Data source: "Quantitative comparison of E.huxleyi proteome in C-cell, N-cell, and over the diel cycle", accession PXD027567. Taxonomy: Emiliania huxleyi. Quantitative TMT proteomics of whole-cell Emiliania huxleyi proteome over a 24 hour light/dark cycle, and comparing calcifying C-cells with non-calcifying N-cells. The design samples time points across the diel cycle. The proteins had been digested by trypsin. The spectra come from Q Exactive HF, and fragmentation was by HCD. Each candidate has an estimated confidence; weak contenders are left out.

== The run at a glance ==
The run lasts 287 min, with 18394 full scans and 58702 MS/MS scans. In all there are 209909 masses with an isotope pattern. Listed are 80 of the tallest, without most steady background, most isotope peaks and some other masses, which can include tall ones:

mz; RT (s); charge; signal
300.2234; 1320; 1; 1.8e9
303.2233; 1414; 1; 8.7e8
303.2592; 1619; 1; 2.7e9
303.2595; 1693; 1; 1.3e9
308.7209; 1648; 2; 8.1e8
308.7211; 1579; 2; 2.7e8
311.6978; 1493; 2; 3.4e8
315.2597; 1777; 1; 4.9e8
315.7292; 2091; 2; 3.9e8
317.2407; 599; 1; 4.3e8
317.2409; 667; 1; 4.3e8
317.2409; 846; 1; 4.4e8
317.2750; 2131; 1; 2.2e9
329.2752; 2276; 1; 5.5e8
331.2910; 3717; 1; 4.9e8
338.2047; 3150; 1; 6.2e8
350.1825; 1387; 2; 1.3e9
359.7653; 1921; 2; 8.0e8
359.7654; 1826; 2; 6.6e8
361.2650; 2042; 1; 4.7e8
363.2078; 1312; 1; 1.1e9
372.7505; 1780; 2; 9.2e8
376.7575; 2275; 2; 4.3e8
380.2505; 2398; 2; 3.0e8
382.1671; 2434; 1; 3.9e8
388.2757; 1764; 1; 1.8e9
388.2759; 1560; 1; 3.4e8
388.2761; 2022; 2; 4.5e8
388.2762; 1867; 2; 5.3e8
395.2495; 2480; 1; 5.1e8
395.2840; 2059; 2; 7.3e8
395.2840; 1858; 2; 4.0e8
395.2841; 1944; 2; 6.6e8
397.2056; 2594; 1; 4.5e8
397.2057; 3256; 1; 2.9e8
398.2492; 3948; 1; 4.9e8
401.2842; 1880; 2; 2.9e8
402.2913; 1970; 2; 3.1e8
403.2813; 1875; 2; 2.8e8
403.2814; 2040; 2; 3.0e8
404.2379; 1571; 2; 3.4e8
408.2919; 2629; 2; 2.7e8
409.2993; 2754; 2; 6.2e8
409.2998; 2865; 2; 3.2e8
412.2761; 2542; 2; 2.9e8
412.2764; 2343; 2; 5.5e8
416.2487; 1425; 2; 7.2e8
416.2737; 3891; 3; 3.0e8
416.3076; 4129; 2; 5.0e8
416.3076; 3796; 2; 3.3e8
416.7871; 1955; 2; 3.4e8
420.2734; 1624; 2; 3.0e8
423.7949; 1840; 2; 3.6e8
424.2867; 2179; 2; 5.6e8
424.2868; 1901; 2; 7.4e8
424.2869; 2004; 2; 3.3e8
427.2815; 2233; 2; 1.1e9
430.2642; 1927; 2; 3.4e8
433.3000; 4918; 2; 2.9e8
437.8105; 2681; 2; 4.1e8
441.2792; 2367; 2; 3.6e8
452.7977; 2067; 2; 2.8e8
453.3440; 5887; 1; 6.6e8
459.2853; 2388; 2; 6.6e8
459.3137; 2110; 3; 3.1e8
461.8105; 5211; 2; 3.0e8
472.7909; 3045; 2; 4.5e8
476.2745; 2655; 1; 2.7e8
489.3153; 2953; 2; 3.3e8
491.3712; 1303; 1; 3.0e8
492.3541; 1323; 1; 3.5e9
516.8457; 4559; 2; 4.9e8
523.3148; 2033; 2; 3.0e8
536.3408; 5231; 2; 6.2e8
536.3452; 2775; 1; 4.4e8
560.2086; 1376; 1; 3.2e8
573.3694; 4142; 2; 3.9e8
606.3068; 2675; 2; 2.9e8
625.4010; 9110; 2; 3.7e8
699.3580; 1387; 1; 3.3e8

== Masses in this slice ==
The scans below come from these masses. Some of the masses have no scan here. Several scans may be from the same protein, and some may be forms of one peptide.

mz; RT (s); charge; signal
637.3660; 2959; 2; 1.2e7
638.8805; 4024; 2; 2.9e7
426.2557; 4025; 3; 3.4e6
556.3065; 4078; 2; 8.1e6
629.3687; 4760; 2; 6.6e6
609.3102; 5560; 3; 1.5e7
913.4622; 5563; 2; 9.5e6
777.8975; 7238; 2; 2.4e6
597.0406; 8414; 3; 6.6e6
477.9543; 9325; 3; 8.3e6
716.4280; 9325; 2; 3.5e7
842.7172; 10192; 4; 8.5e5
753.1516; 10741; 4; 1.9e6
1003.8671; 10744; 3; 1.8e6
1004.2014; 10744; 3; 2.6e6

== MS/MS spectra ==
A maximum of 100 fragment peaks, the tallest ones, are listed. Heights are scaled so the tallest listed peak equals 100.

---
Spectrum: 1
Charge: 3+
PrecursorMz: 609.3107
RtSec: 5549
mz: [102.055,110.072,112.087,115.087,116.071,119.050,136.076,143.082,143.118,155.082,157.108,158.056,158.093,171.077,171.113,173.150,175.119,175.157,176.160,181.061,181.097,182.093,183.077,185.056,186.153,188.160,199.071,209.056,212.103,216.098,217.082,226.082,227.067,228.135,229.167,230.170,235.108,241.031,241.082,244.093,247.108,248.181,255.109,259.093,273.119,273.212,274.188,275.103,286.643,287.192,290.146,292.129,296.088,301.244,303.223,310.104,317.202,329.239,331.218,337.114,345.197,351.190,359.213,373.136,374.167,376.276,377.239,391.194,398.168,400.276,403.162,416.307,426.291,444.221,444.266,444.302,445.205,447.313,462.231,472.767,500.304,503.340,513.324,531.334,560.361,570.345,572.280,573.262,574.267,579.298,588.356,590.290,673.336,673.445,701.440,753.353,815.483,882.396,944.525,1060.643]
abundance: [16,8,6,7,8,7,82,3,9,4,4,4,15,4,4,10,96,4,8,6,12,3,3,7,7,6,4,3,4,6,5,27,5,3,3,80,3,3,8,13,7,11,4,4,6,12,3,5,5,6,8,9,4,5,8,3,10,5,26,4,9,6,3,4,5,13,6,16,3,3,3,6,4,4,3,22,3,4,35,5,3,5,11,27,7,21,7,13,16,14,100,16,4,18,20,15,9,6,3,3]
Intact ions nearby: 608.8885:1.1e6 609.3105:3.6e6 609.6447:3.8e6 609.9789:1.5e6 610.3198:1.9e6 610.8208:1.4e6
Fragment annotation:
- E immonium, 102.055
- R-NH3 immonium, 112.087
- Y immonium, 136.076
- GI-CO internal, 143.118
- y1-H2O+, 157.108
- y1-NH3+, 158.093
- GI internal, 171.113
- y1+, 175.119
- TD-H2O internal, 199.071
- NE-CO internal, 216.098
- TD internal, 217.082
- NE-H2O internal, 226.082
- IN internal, 228.135
- tag ion, 230.170
- EE-H2O internal, 241.082
- NE internal, 244.093
- EE internal, 259.093
- y2-NH3+, 273.119
- y5-H2O++, 286.643
- y2+, 290.146
- YQ internal, 292.129
- a1+, 303.223
- b1+, 331.218
- NEE internal, 373.136
- y3-NH3+, 374.167
- y3+, 391.194
- a2+, 416.307
- b2-H2O+, 426.291
- y4-H2O+, 444.221
- b2+, 444.302
- y4-NH3+, 445.205
- y4+, 462.231
- a3+, 503.340
- b3-H2O+, 513.324
- b3+, 531.334
- a4+, 560.361
- b4-H2O+, 570.345
- y5-H2O+, 572.280
- y5-NH3+, 573.262
- b4+, 588.356
- y5+, 590.290
- a5+, 673.445
- b5+, 701.440
- y6+, 753.353
- b6+, 815.483
- y7+, 882.396
- b7+, 944.525
First choice: (tmt)-TLSGINEEYQATDR
Confidence: 99%

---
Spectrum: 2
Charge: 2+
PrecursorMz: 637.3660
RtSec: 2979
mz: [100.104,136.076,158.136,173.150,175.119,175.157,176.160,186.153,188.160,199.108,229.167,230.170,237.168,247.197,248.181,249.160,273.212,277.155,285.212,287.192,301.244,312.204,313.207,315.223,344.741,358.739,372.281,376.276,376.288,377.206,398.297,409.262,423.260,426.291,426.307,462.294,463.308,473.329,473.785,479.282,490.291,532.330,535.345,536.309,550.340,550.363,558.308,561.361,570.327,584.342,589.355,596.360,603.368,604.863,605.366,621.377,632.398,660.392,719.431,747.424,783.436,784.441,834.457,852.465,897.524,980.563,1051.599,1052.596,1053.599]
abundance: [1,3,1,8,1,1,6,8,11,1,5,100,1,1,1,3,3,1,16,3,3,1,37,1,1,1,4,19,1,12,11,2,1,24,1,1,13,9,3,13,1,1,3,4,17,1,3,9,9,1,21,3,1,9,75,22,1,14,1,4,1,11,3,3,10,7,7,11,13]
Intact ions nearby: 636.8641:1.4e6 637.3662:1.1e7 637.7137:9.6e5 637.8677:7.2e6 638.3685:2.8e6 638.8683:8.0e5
Fragment annotation:
- Y immonium, 136.076
- tag ion, 230.170
- y1+, 376.276
- b1+, 377.206
- b2-CH4SO+, 426.291
- a2+, 462.294
- y2+, 463.308
- b2+, 490.291
- y3-H2O+, 532.330
- y3+, 550.340
- b3-CH4SO+, 589.355
- y4-H2O+, 603.368
- precursor-CH4SO++, 605.366
- y4+, 621.377
- b4-CH4SO+, 660.392
- b5-CH4SO+, 747.424
- y5+, 784.441
- b6-CH4SO+, 834.457
- y6+, 897.524
First choice: (tmt)-M(ox)LYASSK(tmt)
Confidence: 99%

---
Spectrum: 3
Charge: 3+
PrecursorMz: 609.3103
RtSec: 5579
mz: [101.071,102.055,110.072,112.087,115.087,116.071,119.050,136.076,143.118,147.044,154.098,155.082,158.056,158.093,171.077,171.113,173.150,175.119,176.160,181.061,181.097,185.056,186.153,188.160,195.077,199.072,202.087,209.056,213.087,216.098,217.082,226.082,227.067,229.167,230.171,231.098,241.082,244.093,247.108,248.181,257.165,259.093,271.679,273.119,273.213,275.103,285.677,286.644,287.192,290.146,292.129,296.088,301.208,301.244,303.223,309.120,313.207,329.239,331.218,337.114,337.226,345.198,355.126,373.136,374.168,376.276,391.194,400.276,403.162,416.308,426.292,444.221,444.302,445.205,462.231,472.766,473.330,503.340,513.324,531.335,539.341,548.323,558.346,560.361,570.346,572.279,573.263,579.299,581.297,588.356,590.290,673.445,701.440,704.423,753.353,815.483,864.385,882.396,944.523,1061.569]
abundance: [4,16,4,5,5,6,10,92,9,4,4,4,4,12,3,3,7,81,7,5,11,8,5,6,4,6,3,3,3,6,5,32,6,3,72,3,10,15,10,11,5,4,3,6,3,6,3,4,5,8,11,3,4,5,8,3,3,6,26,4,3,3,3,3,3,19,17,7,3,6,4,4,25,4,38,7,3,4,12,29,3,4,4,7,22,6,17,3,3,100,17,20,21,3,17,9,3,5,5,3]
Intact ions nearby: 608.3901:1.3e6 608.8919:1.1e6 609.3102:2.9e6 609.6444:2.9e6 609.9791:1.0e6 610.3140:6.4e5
The same precursor as scan 1. Shared peaks include scan 1's b7+, y1+, y2+, y3+, y4+, y5+, y6+ and y7+.
Fragment annotation:
- Q immonium, 101.071
- E immonium, 102.055
- R-NH3 immonium, 112.087
- Y immonium, 136.076
- GI-CO internal, 143.118
- y1-NH3+, 158.093
- GI internal, 171.113
- y1+, 175.119
- TD-H2O internal, 199.072
- NE-CO internal, 216.098
- TD internal, 217.082
- NE-H2O internal, 226.082
- tag ion, 230.171
- EE-CO internal, 231.098
- EE-H2O internal, 241.082
- NE internal, 244.093
- EE internal, 259.093
- y2-NH3+, 273.119
- y5-H2O++, 286.644
- y2+, 290.146
- YQ internal, 292.129
- a1+, 303.223
- b1+, 331.218
- NEE-H2O internal, 355.126
- NEE internal, 373.136
- y3-NH3+, 374.168
- y3+, 391.194
- a2+, 416.308
- b2-H2O+, 426.292
- y4-H2O+, 444.221
- b2+, 444.302
- y4-NH3+, 445.205
- y4+, 462.231
- a3+, 503.340
- b3-H2O+, 513.324
- b3+, 531.335
- a4+, 560.361
- b4-H2O+, 570.346
- y5-H2O+, 572.279
- y5-NH3+, 573.263
- b4+, 588.356
- y5+, 590.290
- a5+, 673.445
- b5+, 701.440
- y6+, 753.353
- b6+, 815.483
- y7-H2O+, 864.385
- y7+, 882.396
- b7+, 944.523
First choice: (tmt)-TLSGINEEYQATDR
Confidence: 99%

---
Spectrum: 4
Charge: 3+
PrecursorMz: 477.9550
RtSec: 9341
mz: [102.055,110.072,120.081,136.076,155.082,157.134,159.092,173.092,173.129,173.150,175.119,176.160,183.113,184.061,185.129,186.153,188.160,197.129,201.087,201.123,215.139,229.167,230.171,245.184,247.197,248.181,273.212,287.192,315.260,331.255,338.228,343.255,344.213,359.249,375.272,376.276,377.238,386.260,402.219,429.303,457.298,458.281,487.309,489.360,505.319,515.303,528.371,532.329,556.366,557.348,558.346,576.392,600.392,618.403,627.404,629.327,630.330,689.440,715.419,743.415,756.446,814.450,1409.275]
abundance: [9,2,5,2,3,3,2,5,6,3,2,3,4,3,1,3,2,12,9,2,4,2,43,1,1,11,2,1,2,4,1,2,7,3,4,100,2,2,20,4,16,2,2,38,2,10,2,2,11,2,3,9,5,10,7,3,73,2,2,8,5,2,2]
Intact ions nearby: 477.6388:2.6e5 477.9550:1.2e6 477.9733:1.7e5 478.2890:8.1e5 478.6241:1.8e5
Fragment annotation:
- E immonium, 102.055
- LA-CO internal, 157.134
- AE-CO internal, 173.092
- LA internal, 185.129
- AE internal, 201.087
- tag ion, 230.171
- y2++, 245.184
- b1+, 287.192
- y1-NH3+, 359.249
- y1+, 376.276
- b2+, 402.219
- a3+, 487.309
- y2+, 489.360
- b3+, 515.303
- y3-H2O+, 600.392
- y3+, 618.403
- b4+, 630.330
- y4+, 689.440
- a5+, 715.419
- b5+, 743.415
- b6+, 814.450
First choice: (tmt)-GDLDLAEIK(tmt)
Confidence: 99%

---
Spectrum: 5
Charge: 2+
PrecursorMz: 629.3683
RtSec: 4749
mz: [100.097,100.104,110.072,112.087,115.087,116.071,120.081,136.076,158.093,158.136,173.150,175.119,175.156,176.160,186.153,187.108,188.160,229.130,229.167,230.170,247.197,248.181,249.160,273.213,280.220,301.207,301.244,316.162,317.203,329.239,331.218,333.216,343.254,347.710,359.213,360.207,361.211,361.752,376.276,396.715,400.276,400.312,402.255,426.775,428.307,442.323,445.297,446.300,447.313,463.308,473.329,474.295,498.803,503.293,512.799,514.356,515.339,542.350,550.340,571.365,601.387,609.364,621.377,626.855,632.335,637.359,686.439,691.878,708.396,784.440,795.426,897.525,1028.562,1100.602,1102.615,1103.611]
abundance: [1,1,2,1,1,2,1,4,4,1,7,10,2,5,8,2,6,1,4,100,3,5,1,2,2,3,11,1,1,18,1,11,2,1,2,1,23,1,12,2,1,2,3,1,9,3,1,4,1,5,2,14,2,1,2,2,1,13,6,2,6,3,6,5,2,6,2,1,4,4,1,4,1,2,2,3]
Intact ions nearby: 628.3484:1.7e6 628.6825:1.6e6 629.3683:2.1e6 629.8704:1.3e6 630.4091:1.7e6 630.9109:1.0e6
Compared with scan 2, this peptide measures about 16.00 Da lighter. The peaks in common include scan 2's y1+, y2+, y3+, y4+, y5+ and y6+. Moved by the same mass: scan 2's b1+ to 361.211, b2+ to 474.295.
Fragment annotation:
- Y immonium, 136.076
- tag ion, 230.170
- a1+, 333.216
- b1+, 361.211
- y1+, 376.276
- y2-H2O+, 445.297
- a2+, 446.300
- y2+, 463.308
- b2+, 474.295
- y3+, 550.340
- a3+, 609.364
- y4+, 621.377
- b3+, 637.359
- b4+, 708.396
- y5+, 784.440
- b5+, 795.426
- y6+, 897.525
First choice: (tmt)-MLYASSK(tmt)
Confidence: 99%

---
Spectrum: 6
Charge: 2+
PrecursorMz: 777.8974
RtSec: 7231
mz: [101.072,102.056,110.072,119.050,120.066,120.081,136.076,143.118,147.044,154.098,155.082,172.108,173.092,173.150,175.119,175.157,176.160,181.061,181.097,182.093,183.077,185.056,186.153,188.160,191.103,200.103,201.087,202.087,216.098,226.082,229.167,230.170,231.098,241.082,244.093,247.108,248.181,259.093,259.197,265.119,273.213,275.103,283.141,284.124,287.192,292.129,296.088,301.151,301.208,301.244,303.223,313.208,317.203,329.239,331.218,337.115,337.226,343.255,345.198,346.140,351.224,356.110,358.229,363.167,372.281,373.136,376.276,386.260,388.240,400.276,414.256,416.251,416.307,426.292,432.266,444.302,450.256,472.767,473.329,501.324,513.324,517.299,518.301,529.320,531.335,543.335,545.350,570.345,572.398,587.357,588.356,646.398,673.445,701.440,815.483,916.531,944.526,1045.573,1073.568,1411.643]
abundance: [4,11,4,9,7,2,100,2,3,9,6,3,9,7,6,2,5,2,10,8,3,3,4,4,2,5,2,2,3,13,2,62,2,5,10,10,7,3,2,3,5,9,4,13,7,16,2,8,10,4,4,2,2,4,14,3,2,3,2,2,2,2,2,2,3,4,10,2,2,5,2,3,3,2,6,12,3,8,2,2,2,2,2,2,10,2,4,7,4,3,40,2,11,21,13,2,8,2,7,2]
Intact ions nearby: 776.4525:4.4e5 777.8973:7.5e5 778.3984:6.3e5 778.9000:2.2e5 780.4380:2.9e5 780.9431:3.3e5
Compared with scan 3, this peptide measures about 271.13 Da lighter. Recurring here: scan 3's b1+, b2+, b3+, b4+, b5+, b6+ and b7+. Moved by the same mass: scan 3's y3+ to 120.066 (y1+ here), y4+ to 191.103 (y2+ here).
Fragment annotation:
- Q immonium, 101.072
- y1-H2O+, 102.056
- y1+, 120.066
- Y immonium, 136.076
- QA-CO internal, 172.108
- y2-H2O+, 173.092
- y2+, 191.103
- QA internal, 200.103
- NE-CO internal, 216.098
- NE-H2O internal, 226.082
- tag ion, 230.170
- EE-CO internal, 231.098
- EE-H2O internal, 241.082
- NE internal, 244.093
- EE internal, 259.093
- YQ internal, 292.129
- y3-H2O+, 301.151
- a1+, 303.223
- b1+, 331.218
- YQA internal, 363.167
- NEE internal, 373.136
- a2+, 416.307
- b2-H2O+, 426.292
- b2+, 444.302
- b3-H2O+, 513.324
- b3+, 531.335
- b4-H2O+, 570.345
- b4+, 588.356
- a5+, 673.445
- b5+, 701.440
- b6+, 815.483
- a7+, 916.531
- b7+, 944.526
- a8+, 1045.573
- b8+, 1073.568
First choice: (tmt)-TLSGINEEYQAT
Confidence: 99%

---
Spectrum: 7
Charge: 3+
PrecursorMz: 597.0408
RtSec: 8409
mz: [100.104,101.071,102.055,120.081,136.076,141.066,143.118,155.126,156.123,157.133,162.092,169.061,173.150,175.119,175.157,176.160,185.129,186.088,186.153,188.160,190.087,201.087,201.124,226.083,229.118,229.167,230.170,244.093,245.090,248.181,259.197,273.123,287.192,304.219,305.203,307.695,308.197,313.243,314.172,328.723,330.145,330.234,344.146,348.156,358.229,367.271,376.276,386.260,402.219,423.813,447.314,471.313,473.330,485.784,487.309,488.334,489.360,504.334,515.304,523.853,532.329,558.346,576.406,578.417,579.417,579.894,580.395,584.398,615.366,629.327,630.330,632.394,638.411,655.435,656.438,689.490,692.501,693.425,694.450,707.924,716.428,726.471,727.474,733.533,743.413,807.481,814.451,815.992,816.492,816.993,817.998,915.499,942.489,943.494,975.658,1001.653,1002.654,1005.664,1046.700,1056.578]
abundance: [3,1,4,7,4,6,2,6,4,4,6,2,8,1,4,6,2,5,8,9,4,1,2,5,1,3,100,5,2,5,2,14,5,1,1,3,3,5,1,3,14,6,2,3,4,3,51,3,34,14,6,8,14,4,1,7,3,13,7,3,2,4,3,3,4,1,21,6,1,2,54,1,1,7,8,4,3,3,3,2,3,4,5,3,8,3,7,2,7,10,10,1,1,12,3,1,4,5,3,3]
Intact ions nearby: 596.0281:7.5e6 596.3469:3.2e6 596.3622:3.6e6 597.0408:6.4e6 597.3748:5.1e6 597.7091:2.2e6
Relative to scan 4, the neutral mass is about 357.26 Da heavier. The peaks in common include scan 4's b1+, b2+, b3+, b4+, b5+, b6+ and y1+. Moved by the same mass, divided by the ion's charge: that scan's y2++ to 423.813 (y3++ here), y3+ to 975.658 (y4+ here), y4+ to 1046.700 (y5+ here).
Fragment annotation:
- E immonium, 102.055
- tag ion, 230.170
- a1+, 259.197
- b1+, 287.192
- LAE internal, 314.172
- DLD internal, 344.146
- y2++, 367.271
- y1+, 376.276
- b2+, 402.219
- y3++, 423.813
- a3+, 487.309
- y4++, 488.334
- b3+, 515.304
- y5++, 523.853
- y6++, 580.395
- b4+, 630.330
- y8++, 694.450
- y2+, 733.533
- b5+, 743.413
- b6+, 814.451
- a7+, 915.499
- b7+, 943.494
- y4+, 975.658
- y5+, 1046.700
- b8+, 1056.578
First choice: (tmt)-GDLDLAEIK(tmt)K(tmt)
Confidence: 99%

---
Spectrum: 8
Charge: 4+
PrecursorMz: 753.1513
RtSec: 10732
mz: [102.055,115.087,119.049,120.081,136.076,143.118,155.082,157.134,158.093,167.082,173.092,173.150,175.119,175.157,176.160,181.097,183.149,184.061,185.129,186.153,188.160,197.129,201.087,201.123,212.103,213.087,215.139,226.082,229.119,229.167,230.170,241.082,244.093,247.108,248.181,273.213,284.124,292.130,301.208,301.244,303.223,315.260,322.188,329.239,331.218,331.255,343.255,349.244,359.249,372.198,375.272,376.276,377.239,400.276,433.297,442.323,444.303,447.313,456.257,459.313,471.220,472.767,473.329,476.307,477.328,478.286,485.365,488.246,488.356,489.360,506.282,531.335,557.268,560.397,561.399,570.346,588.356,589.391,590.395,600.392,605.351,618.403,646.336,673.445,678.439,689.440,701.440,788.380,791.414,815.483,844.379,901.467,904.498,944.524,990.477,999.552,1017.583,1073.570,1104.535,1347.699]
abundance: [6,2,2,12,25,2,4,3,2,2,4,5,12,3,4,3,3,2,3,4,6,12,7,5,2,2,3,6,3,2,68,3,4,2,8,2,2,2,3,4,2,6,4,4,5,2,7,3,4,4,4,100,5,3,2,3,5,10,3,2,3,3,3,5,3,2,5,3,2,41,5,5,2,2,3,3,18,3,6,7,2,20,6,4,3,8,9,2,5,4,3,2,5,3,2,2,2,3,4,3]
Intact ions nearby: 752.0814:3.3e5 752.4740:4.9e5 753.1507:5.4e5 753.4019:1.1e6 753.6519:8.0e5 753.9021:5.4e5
Compared with scan 1, the neutral mass is about 1183.67 Da heavier. Shared peaks include scan 1's b1+, b2+, b3+, b4+, b5+, b6+ and b7+.
Fragment annotation:
- E immonium, 102.055
- Y immonium, 136.076
- AT-H2O internal, 155.082
- LA-CO internal, 157.134
- AT internal, 173.092
- LA internal, 185.129
- AE internal, 201.087
- LS internal, 201.123
- NE-H2O internal, 226.082
- DL internal, 229.119
- tag ion, 230.170
- NE internal, 244.093
- YQ internal, 292.130
- a1+, 303.223
- b1+, 331.218
- y1-NH3+, 359.249
- y1+, 376.276
- b2+, 444.303
- y2+, 489.360
- b3+, 531.335
- b4-H2O+, 570.346
- b4+, 588.356
- y3-H2O+, 600.392
- y3+, 618.403
- a5+, 673.445
- y4+, 689.440
- b5+, 701.440
- b6+, 815.483
- b7+, 944.524
- b16++, 990.477
- b8+, 1073.570
- b18++, 1104.535
First choice: (tmt)-TLSGINEEYQATDRGDLDLAEIK(tmt)
Confidence: 99%

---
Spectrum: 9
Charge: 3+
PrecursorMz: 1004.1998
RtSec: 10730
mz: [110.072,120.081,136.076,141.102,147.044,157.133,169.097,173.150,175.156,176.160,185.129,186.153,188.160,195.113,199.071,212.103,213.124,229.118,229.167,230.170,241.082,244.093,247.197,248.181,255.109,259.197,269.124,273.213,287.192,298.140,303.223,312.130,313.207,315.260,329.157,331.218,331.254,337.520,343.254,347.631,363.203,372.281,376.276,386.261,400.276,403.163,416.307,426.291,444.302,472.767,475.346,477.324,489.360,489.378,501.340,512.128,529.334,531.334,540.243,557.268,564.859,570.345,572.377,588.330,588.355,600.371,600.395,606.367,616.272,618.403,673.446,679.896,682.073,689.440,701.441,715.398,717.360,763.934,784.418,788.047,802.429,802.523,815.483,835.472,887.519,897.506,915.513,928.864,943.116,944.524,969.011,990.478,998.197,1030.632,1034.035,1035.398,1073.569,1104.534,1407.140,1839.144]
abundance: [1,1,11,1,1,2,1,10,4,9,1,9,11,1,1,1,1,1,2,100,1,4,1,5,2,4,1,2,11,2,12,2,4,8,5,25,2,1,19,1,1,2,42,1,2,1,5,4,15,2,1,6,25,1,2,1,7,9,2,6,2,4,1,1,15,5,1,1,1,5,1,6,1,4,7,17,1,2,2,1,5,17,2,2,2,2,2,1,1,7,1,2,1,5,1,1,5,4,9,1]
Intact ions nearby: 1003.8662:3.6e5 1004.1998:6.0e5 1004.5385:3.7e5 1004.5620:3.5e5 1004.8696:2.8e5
Fragment annotation:
- Y immonium, 136.076
- LA-CO internal, 157.133
- LA internal, 185.129
- DL internal, 229.118
- tag ion, 230.170
- NE internal, 244.093
- a1+, 303.223
- DRG internal, 329.157
- b1+, 331.218
- y1+, 376.276
- a2+, 416.307
- b2-H2O+, 426.291
- b2+, 444.302
- y2+, 489.360
- b3+, 531.334
- b4-H2O+, 570.345
- b4+, 588.355
- y3-H2O+, 600.395
- y3+, 618.403
- a5+, 673.446
- y10++, 679.896
- y4+, 689.440
- b5+, 701.441
- y5+, 802.523
- b6+, 815.483
- b7+, 944.524
- y15++, 969.011
- b16++, 990.478
- precursor-NH3+++, 998.197
- y7+, 1030.632
- b8+, 1073.569
- b18++, 1104.534
First choice: (tmt)-TLSGINEEYQATDRGDLDLAEIK(tmt) isolated at M+1
Confidence: 99%

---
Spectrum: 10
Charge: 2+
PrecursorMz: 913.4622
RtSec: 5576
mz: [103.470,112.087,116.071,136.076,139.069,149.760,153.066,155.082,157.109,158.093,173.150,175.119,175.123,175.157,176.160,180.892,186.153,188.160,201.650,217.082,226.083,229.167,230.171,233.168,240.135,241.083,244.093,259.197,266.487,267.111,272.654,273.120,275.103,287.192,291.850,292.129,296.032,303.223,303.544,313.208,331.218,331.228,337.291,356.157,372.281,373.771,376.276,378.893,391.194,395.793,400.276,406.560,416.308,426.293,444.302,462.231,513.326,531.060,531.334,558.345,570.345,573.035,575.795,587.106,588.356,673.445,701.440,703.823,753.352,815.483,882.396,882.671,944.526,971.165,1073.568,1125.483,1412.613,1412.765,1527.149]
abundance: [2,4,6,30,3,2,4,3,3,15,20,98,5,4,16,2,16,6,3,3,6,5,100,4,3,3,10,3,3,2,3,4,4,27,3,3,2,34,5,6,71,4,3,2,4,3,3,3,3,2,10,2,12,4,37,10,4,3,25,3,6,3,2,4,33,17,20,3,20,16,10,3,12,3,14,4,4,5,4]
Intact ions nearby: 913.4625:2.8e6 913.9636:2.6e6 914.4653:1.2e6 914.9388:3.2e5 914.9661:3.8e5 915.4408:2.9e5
The same neutral mass as scan 1, at another charge and at about the same time. Shared peaks include that scan's b5+, b6+, b7+, y1+, y3+, y4+, y6+ and y7+.
Fragment annotation:
- R-NH3 immonium, 112.087
- Y immonium, 136.076
- y1-H2O+, 157.109
- y1-NH3+, 158.093
- y1+, 175.119
- TD internal, 217.082
- NE-H2O internal, 226.083
- tag ion, 230.171
- NE internal, 244.093
- y2-NH3+, 273.120
- YQ internal, 292.129
- a1+, 303.223
- b1+, 331.218
- y3+, 391.194
- a2+, 416.308
- b2-H2O+, 426.293
- b2+, 444.302
- y4+, 462.231
- b3-H2O+, 513.326
- b3+, 531.334
- b4-H2O+, 570.345
- b4+, 588.356
- a5+, 673.445
- b5+, 701.440
- y6+, 753.352
- b6+, 815.483
- y7+, 882.396
- b7+, 944.526
- b8+, 1073.568
- y9+, 1125.483
First choice: (tmt)-TLSGINEEYQATDR
Confidence: 99%

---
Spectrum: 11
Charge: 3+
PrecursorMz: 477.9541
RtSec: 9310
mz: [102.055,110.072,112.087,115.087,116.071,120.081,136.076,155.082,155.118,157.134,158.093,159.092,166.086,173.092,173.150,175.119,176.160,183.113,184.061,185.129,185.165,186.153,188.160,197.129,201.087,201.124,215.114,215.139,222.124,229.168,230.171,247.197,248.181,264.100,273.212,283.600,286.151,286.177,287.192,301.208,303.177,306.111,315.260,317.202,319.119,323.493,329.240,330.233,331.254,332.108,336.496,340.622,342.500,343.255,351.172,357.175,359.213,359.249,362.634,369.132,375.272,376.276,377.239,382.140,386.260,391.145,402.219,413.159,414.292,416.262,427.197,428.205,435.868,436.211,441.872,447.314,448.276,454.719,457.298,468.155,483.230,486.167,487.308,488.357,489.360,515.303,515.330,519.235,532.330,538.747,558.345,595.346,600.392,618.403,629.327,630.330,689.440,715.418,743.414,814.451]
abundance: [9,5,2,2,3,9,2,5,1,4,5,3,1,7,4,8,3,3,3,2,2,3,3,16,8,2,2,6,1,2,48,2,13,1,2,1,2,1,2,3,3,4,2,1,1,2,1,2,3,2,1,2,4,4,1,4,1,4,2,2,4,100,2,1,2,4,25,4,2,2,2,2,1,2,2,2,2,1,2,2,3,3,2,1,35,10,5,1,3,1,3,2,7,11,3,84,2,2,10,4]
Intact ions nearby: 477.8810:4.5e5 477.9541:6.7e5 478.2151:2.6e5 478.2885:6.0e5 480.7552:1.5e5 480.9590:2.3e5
Same precursor as scan 4. The peaks in common include scan 4's b3+, b4+, b5+, b6+, y1+, y2+, y3+ and y4+.
Fragment annotation:
- E immonium, 102.055
- LA-CO internal, 157.134
- AE-CO internal, 173.092
- LA internal, 185.129
- AE internal, 201.087
- tag ion, 230.171
- b1+, 287.192
- y1-NH3+, 359.249
- y1+, 376.276
- b2+, 402.219
- a3+, 487.308
- y2+, 489.360
- b3+, 515.303
- y3-H2O+, 600.392
- y3+, 618.403
- b4+, 630.330
- y4+, 689.440
- a5+, 715.418
- b5+, 743.414
- b6+, 814.451
First choice: (tmt)-GDLDLAEIK(tmt)
Confidence: 99%

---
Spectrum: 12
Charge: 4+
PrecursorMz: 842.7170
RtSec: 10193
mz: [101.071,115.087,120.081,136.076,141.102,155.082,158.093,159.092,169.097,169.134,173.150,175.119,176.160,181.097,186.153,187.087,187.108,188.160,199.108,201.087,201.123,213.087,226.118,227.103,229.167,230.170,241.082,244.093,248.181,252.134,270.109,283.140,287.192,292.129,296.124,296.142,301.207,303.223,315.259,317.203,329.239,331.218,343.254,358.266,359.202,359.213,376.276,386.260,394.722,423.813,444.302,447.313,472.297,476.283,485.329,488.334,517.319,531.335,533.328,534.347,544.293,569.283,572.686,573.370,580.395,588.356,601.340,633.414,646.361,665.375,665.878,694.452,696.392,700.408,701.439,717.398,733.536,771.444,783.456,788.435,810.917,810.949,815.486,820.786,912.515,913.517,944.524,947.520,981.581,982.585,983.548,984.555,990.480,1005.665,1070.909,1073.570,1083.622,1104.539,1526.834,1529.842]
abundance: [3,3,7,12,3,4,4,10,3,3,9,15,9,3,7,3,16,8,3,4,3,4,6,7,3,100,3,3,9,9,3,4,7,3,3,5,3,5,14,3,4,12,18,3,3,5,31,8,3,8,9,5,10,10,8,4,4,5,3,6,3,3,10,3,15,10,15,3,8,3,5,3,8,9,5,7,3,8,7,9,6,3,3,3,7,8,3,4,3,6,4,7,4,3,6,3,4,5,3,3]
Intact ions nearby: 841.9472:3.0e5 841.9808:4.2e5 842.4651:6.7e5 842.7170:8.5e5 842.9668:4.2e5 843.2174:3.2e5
Fragment annotation:
- Q immonium, 101.071
- Y immonium, 136.076
- tag ion, 230.170
- a1+, 303.223
- b1+, 331.218
- y1-H2O+, 358.266
- y1+, 376.276
- y3++, 423.813
- b2+, 444.302
- y4++, 488.334
- b3+, 531.335
- y11+++, 572.686
- y6++, 580.395
- b4+, 588.356
- y8++, 694.452
- b5+, 701.439
- y2+, 733.536
- b6+, 815.486
- b7+, 944.524
- b16++, 990.480
- b8+, 1073.570
- b18++, 1104.539
First choice: (tmt)-TLSGINEEYQATDRGDLDLAEIK(tmt)K(tmt) isolated at M+1
Confidence: 99%

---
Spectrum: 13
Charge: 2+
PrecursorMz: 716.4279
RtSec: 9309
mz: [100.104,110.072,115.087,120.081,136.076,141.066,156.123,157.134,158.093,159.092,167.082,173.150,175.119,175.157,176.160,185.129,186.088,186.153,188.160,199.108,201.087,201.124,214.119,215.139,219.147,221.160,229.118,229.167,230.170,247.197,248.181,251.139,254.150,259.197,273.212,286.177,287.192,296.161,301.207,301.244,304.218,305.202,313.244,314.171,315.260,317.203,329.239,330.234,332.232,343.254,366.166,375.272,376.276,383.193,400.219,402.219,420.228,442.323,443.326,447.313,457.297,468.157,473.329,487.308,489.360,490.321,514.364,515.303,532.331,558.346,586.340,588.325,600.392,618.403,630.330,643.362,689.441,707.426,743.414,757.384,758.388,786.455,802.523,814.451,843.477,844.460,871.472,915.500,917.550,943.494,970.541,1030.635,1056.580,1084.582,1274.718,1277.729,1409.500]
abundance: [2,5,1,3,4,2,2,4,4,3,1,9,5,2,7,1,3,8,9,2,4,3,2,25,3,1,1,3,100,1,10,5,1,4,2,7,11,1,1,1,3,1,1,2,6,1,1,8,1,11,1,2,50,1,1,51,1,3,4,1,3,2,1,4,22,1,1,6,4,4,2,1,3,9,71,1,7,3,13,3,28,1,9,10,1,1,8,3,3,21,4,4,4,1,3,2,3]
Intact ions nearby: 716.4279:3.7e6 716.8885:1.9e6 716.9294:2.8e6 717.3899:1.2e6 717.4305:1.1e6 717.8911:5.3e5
The same neutral mass as scan 11, in a different charge state and at about the same time. Recurring here: that scan's b3+, b4+, b5+, b6+, y1+, y2+, y3+ and y4+.
Fragment annotation:
- LA-CO internal, 157.134
- LA internal, 185.129
- AE internal, 201.087
- DL-CO internal, 201.124
- DL internal, 229.118
- tag ion, 230.170
- a1+, 259.197
- b1+, 287.192
- LAE-H2O internal, 296.161
- LAE internal, 314.171
- y1+, 376.276
- b2+, 402.219
- a3+, 487.308
- y2+, 489.360
- b3+, 515.303
- y3-H2O+, 600.392
- y3+, 618.403
- b4+, 630.330
- y4+, 689.441
- precursor-H2O++, 707.426
- b5+, 743.414
- a6+, 786.455
- y5+, 802.523
- b6+, 814.451
- a7+, 915.500
- y6+, 917.550
- b7+, 943.494
- y7+, 1030.635
- b8+, 1056.580
First choice: (tmt)-GDLDLAEIK(tmt)
Confidence: 99%

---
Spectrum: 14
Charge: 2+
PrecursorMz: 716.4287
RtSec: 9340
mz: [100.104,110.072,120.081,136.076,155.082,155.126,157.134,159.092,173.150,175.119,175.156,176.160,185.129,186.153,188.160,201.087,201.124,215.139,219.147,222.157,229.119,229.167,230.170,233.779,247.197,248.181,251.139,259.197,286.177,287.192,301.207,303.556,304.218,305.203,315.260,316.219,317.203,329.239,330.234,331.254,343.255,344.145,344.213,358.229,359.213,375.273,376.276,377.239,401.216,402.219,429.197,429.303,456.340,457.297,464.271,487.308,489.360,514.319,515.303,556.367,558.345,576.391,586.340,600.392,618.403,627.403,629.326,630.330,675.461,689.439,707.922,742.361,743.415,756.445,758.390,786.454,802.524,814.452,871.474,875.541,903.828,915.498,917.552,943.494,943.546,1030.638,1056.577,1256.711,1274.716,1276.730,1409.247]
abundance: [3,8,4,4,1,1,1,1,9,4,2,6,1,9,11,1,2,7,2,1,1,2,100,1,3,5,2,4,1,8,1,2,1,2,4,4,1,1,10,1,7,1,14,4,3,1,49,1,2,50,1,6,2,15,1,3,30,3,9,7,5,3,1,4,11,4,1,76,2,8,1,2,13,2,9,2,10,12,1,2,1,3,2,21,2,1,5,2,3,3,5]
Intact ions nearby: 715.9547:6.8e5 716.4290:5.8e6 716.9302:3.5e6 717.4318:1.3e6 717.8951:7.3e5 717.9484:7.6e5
Same neutral mass as scan 4, at another charge and at about the same time. Recurring here: that scan's b3+, b4+, b5+, b6+, y1+, y2+, y3+ and y4+.
Fragment annotation:
- LA-CO internal, 157.134
- LA internal, 185.129
- AE internal, 201.087
- DL-CO internal, 201.124
- DL internal, 229.119
- tag ion, 230.170
- a1+, 259.197
- b1+, 287.192
- DLD internal, 344.145
- y1+, 376.276
- b2+, 402.219
- DLAE internal, 429.197
- a3+, 487.308
- y2+, 489.360
- b3+, 515.303
- y3-H2O+, 600.392
- y3+, 618.403
- b4+, 630.330
- y4+, 689.439
- b5+, 743.415
- a6+, 786.454
- y5+, 802.524
- b6+, 814.452
- a7+, 915.498
- y6+, 917.552
- b7+, 943.494
- y7+, 1030.638
- b8+, 1056.577
First choice: (tmt)-GDLDLAEIK(tmt)
Confidence: 99%

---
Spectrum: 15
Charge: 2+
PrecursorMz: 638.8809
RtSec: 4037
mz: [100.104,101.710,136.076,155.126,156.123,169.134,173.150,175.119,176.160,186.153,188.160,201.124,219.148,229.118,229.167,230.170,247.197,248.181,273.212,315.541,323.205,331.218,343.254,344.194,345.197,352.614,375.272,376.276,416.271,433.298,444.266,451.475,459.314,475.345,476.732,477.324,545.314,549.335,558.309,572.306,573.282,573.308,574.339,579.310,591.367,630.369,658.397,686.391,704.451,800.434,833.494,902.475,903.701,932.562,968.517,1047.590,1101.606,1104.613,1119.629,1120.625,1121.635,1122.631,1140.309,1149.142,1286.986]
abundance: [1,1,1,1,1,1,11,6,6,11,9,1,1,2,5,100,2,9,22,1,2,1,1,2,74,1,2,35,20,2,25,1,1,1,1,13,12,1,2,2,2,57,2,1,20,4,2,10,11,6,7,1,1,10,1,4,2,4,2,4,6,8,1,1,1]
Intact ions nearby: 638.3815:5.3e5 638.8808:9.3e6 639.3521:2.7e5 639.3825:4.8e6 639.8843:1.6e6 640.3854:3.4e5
Fragment annotation:
- VE-CO internal, 201.124
- VE internal, 229.118
- tag ion, 230.170
- b1+, 345.197
- y1+, 376.276
- a2+, 416.271
- b2+, 444.266
- y2-H2O+, 459.314
- y2+, 477.324
- a3+, 545.314
- b3+, 573.308
- y3-NH3+, 574.339
- y3+, 591.367
- precursor-NH3++, 630.369
- a4+, 658.397
- b4+, 686.391
- y4+, 704.451
- b5+, 800.434
- y5+, 833.494
- y6+, 932.562
First choice: (tmt)-DVEINTK(tmt)
Confidence: 99%

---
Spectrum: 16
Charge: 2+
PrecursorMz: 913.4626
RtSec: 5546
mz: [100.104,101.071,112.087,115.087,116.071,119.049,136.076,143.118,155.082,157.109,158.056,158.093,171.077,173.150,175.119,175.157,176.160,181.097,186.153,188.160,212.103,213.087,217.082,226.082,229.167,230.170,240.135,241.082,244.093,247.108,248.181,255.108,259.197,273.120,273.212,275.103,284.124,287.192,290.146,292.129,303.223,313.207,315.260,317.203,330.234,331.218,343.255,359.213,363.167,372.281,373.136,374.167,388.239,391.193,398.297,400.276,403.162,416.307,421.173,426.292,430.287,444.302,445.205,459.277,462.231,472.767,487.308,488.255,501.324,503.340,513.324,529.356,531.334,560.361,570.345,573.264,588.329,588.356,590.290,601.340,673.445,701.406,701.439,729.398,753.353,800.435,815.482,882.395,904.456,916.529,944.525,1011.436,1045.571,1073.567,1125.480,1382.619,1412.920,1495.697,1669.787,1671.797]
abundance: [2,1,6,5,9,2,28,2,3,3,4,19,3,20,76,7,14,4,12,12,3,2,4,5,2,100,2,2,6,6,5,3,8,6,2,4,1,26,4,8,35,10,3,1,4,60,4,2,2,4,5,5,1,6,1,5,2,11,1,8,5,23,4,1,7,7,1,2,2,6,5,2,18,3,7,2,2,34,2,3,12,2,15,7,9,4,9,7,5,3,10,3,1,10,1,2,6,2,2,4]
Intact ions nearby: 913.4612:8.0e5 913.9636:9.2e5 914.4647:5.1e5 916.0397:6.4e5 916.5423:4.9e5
The same neutral mass as scan 1, at another charge and at about the same time. The peaks in common include that scan's b7+, y1+, y2+, y3+, y4+, y5+, y6+ and y7+.
Fragment annotation:
- Q immonium, 101.071
- R-NH3 immonium, 112.087
- Y immonium, 136.076
- y1-H2O+, 157.109
- y1-NH3+, 158.093
- y1+, 175.119
- TD internal, 217.082
- NE-H2O internal, 226.082
- tag ion, 230.170
- NE internal, 244.093
- y2-NH3+, 273.120
- y2+, 290.146
- YQ internal, 292.129
- a1+, 303.223
- b1+, 331.218
- YQA internal, 363.167
- NEE internal, 373.136
- y3-NH3+, 374.167
- y3+, 391.193
- EYQ-H2O internal, 403.162
- a2+, 416.307
- EYQ internal, 421.173
- b2-H2O+, 426.292
- b2+, 444.302
- y4-NH3+, 445.205
- y4+, 462.231
- a3+, 503.340
- b3-H2O+, 513.324
- b3+, 531.334
- a4+, 560.361
- b4-H2O+, 570.345
- y5-NH3+, 573.264
- b4+, 588.356
- y5+, 590.290
- a5+, 673.445
- b5+, 701.439
- y6+, 753.353
- b6+, 815.482
- y7+, 882.395
- precursor-H2O++, 904.456
- a7+, 916.529
- b7+, 944.525
- y8+, 1011.436
- a8+, 1045.571
- b8+, 1073.567
- y9+, 1125.480
- y12+, 1382.619
- y13+, 1495.697
First choice: (tmt)-TLSGINEEYQATDR
Confidence: 99%

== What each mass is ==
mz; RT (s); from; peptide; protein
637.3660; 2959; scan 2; (tmt)-M(ox)LYASSK(tmt); ADF
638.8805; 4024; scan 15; (tmt)-DVEINTK(tmt); ADF
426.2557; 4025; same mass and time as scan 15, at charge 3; (tmt)-DVEINTK(tmt); ADF
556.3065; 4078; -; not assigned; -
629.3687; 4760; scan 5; (tmt)-MLYASSK(tmt); ADF
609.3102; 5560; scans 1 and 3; (tmt)-TLSGINEEYQATDR; ADF
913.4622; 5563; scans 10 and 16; (tmt)-TLSGINEEYQATDR; ADF
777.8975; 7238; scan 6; (tmt)-TLSGINEEYQAT; ADF
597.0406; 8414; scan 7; (tmt)-GDLDLAEIK(tmt)K(tmt); ADF
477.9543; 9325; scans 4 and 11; (tmt)-GDLDLAEIK(tmt); ADF
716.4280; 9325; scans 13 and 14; (tmt)-GDLDLAEIK(tmt); ADF
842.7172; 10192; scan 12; (tmt)-TLSGINEEYQATDRGDLDLAEIK(tmt)K(tmt) isolated at M+1; ADF
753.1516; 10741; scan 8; (tmt)-TLSGINEEYQATDRGDLDLAEIK(tmt); ADF
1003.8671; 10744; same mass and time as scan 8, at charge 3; (tmt)-TLSGINEEYQATDRGDLDLAEIK(tmt); ADF
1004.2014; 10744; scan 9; (tmt)-TLSGINEEYQATDRGDLDLAEIK(tmt) isolated at M+1; ADF

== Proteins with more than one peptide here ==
- Scans 1, 2, 3, 4, 5, 6, 7, 8, 9, 10, 11, 12, 13, 14, 15 and 16: 8 peptides of Actin depolymerizing factor ADF/cofilin (ADF, R1D9G4). These scans cover residues 68-74, 98-104 and 110-133 of its 138 residues.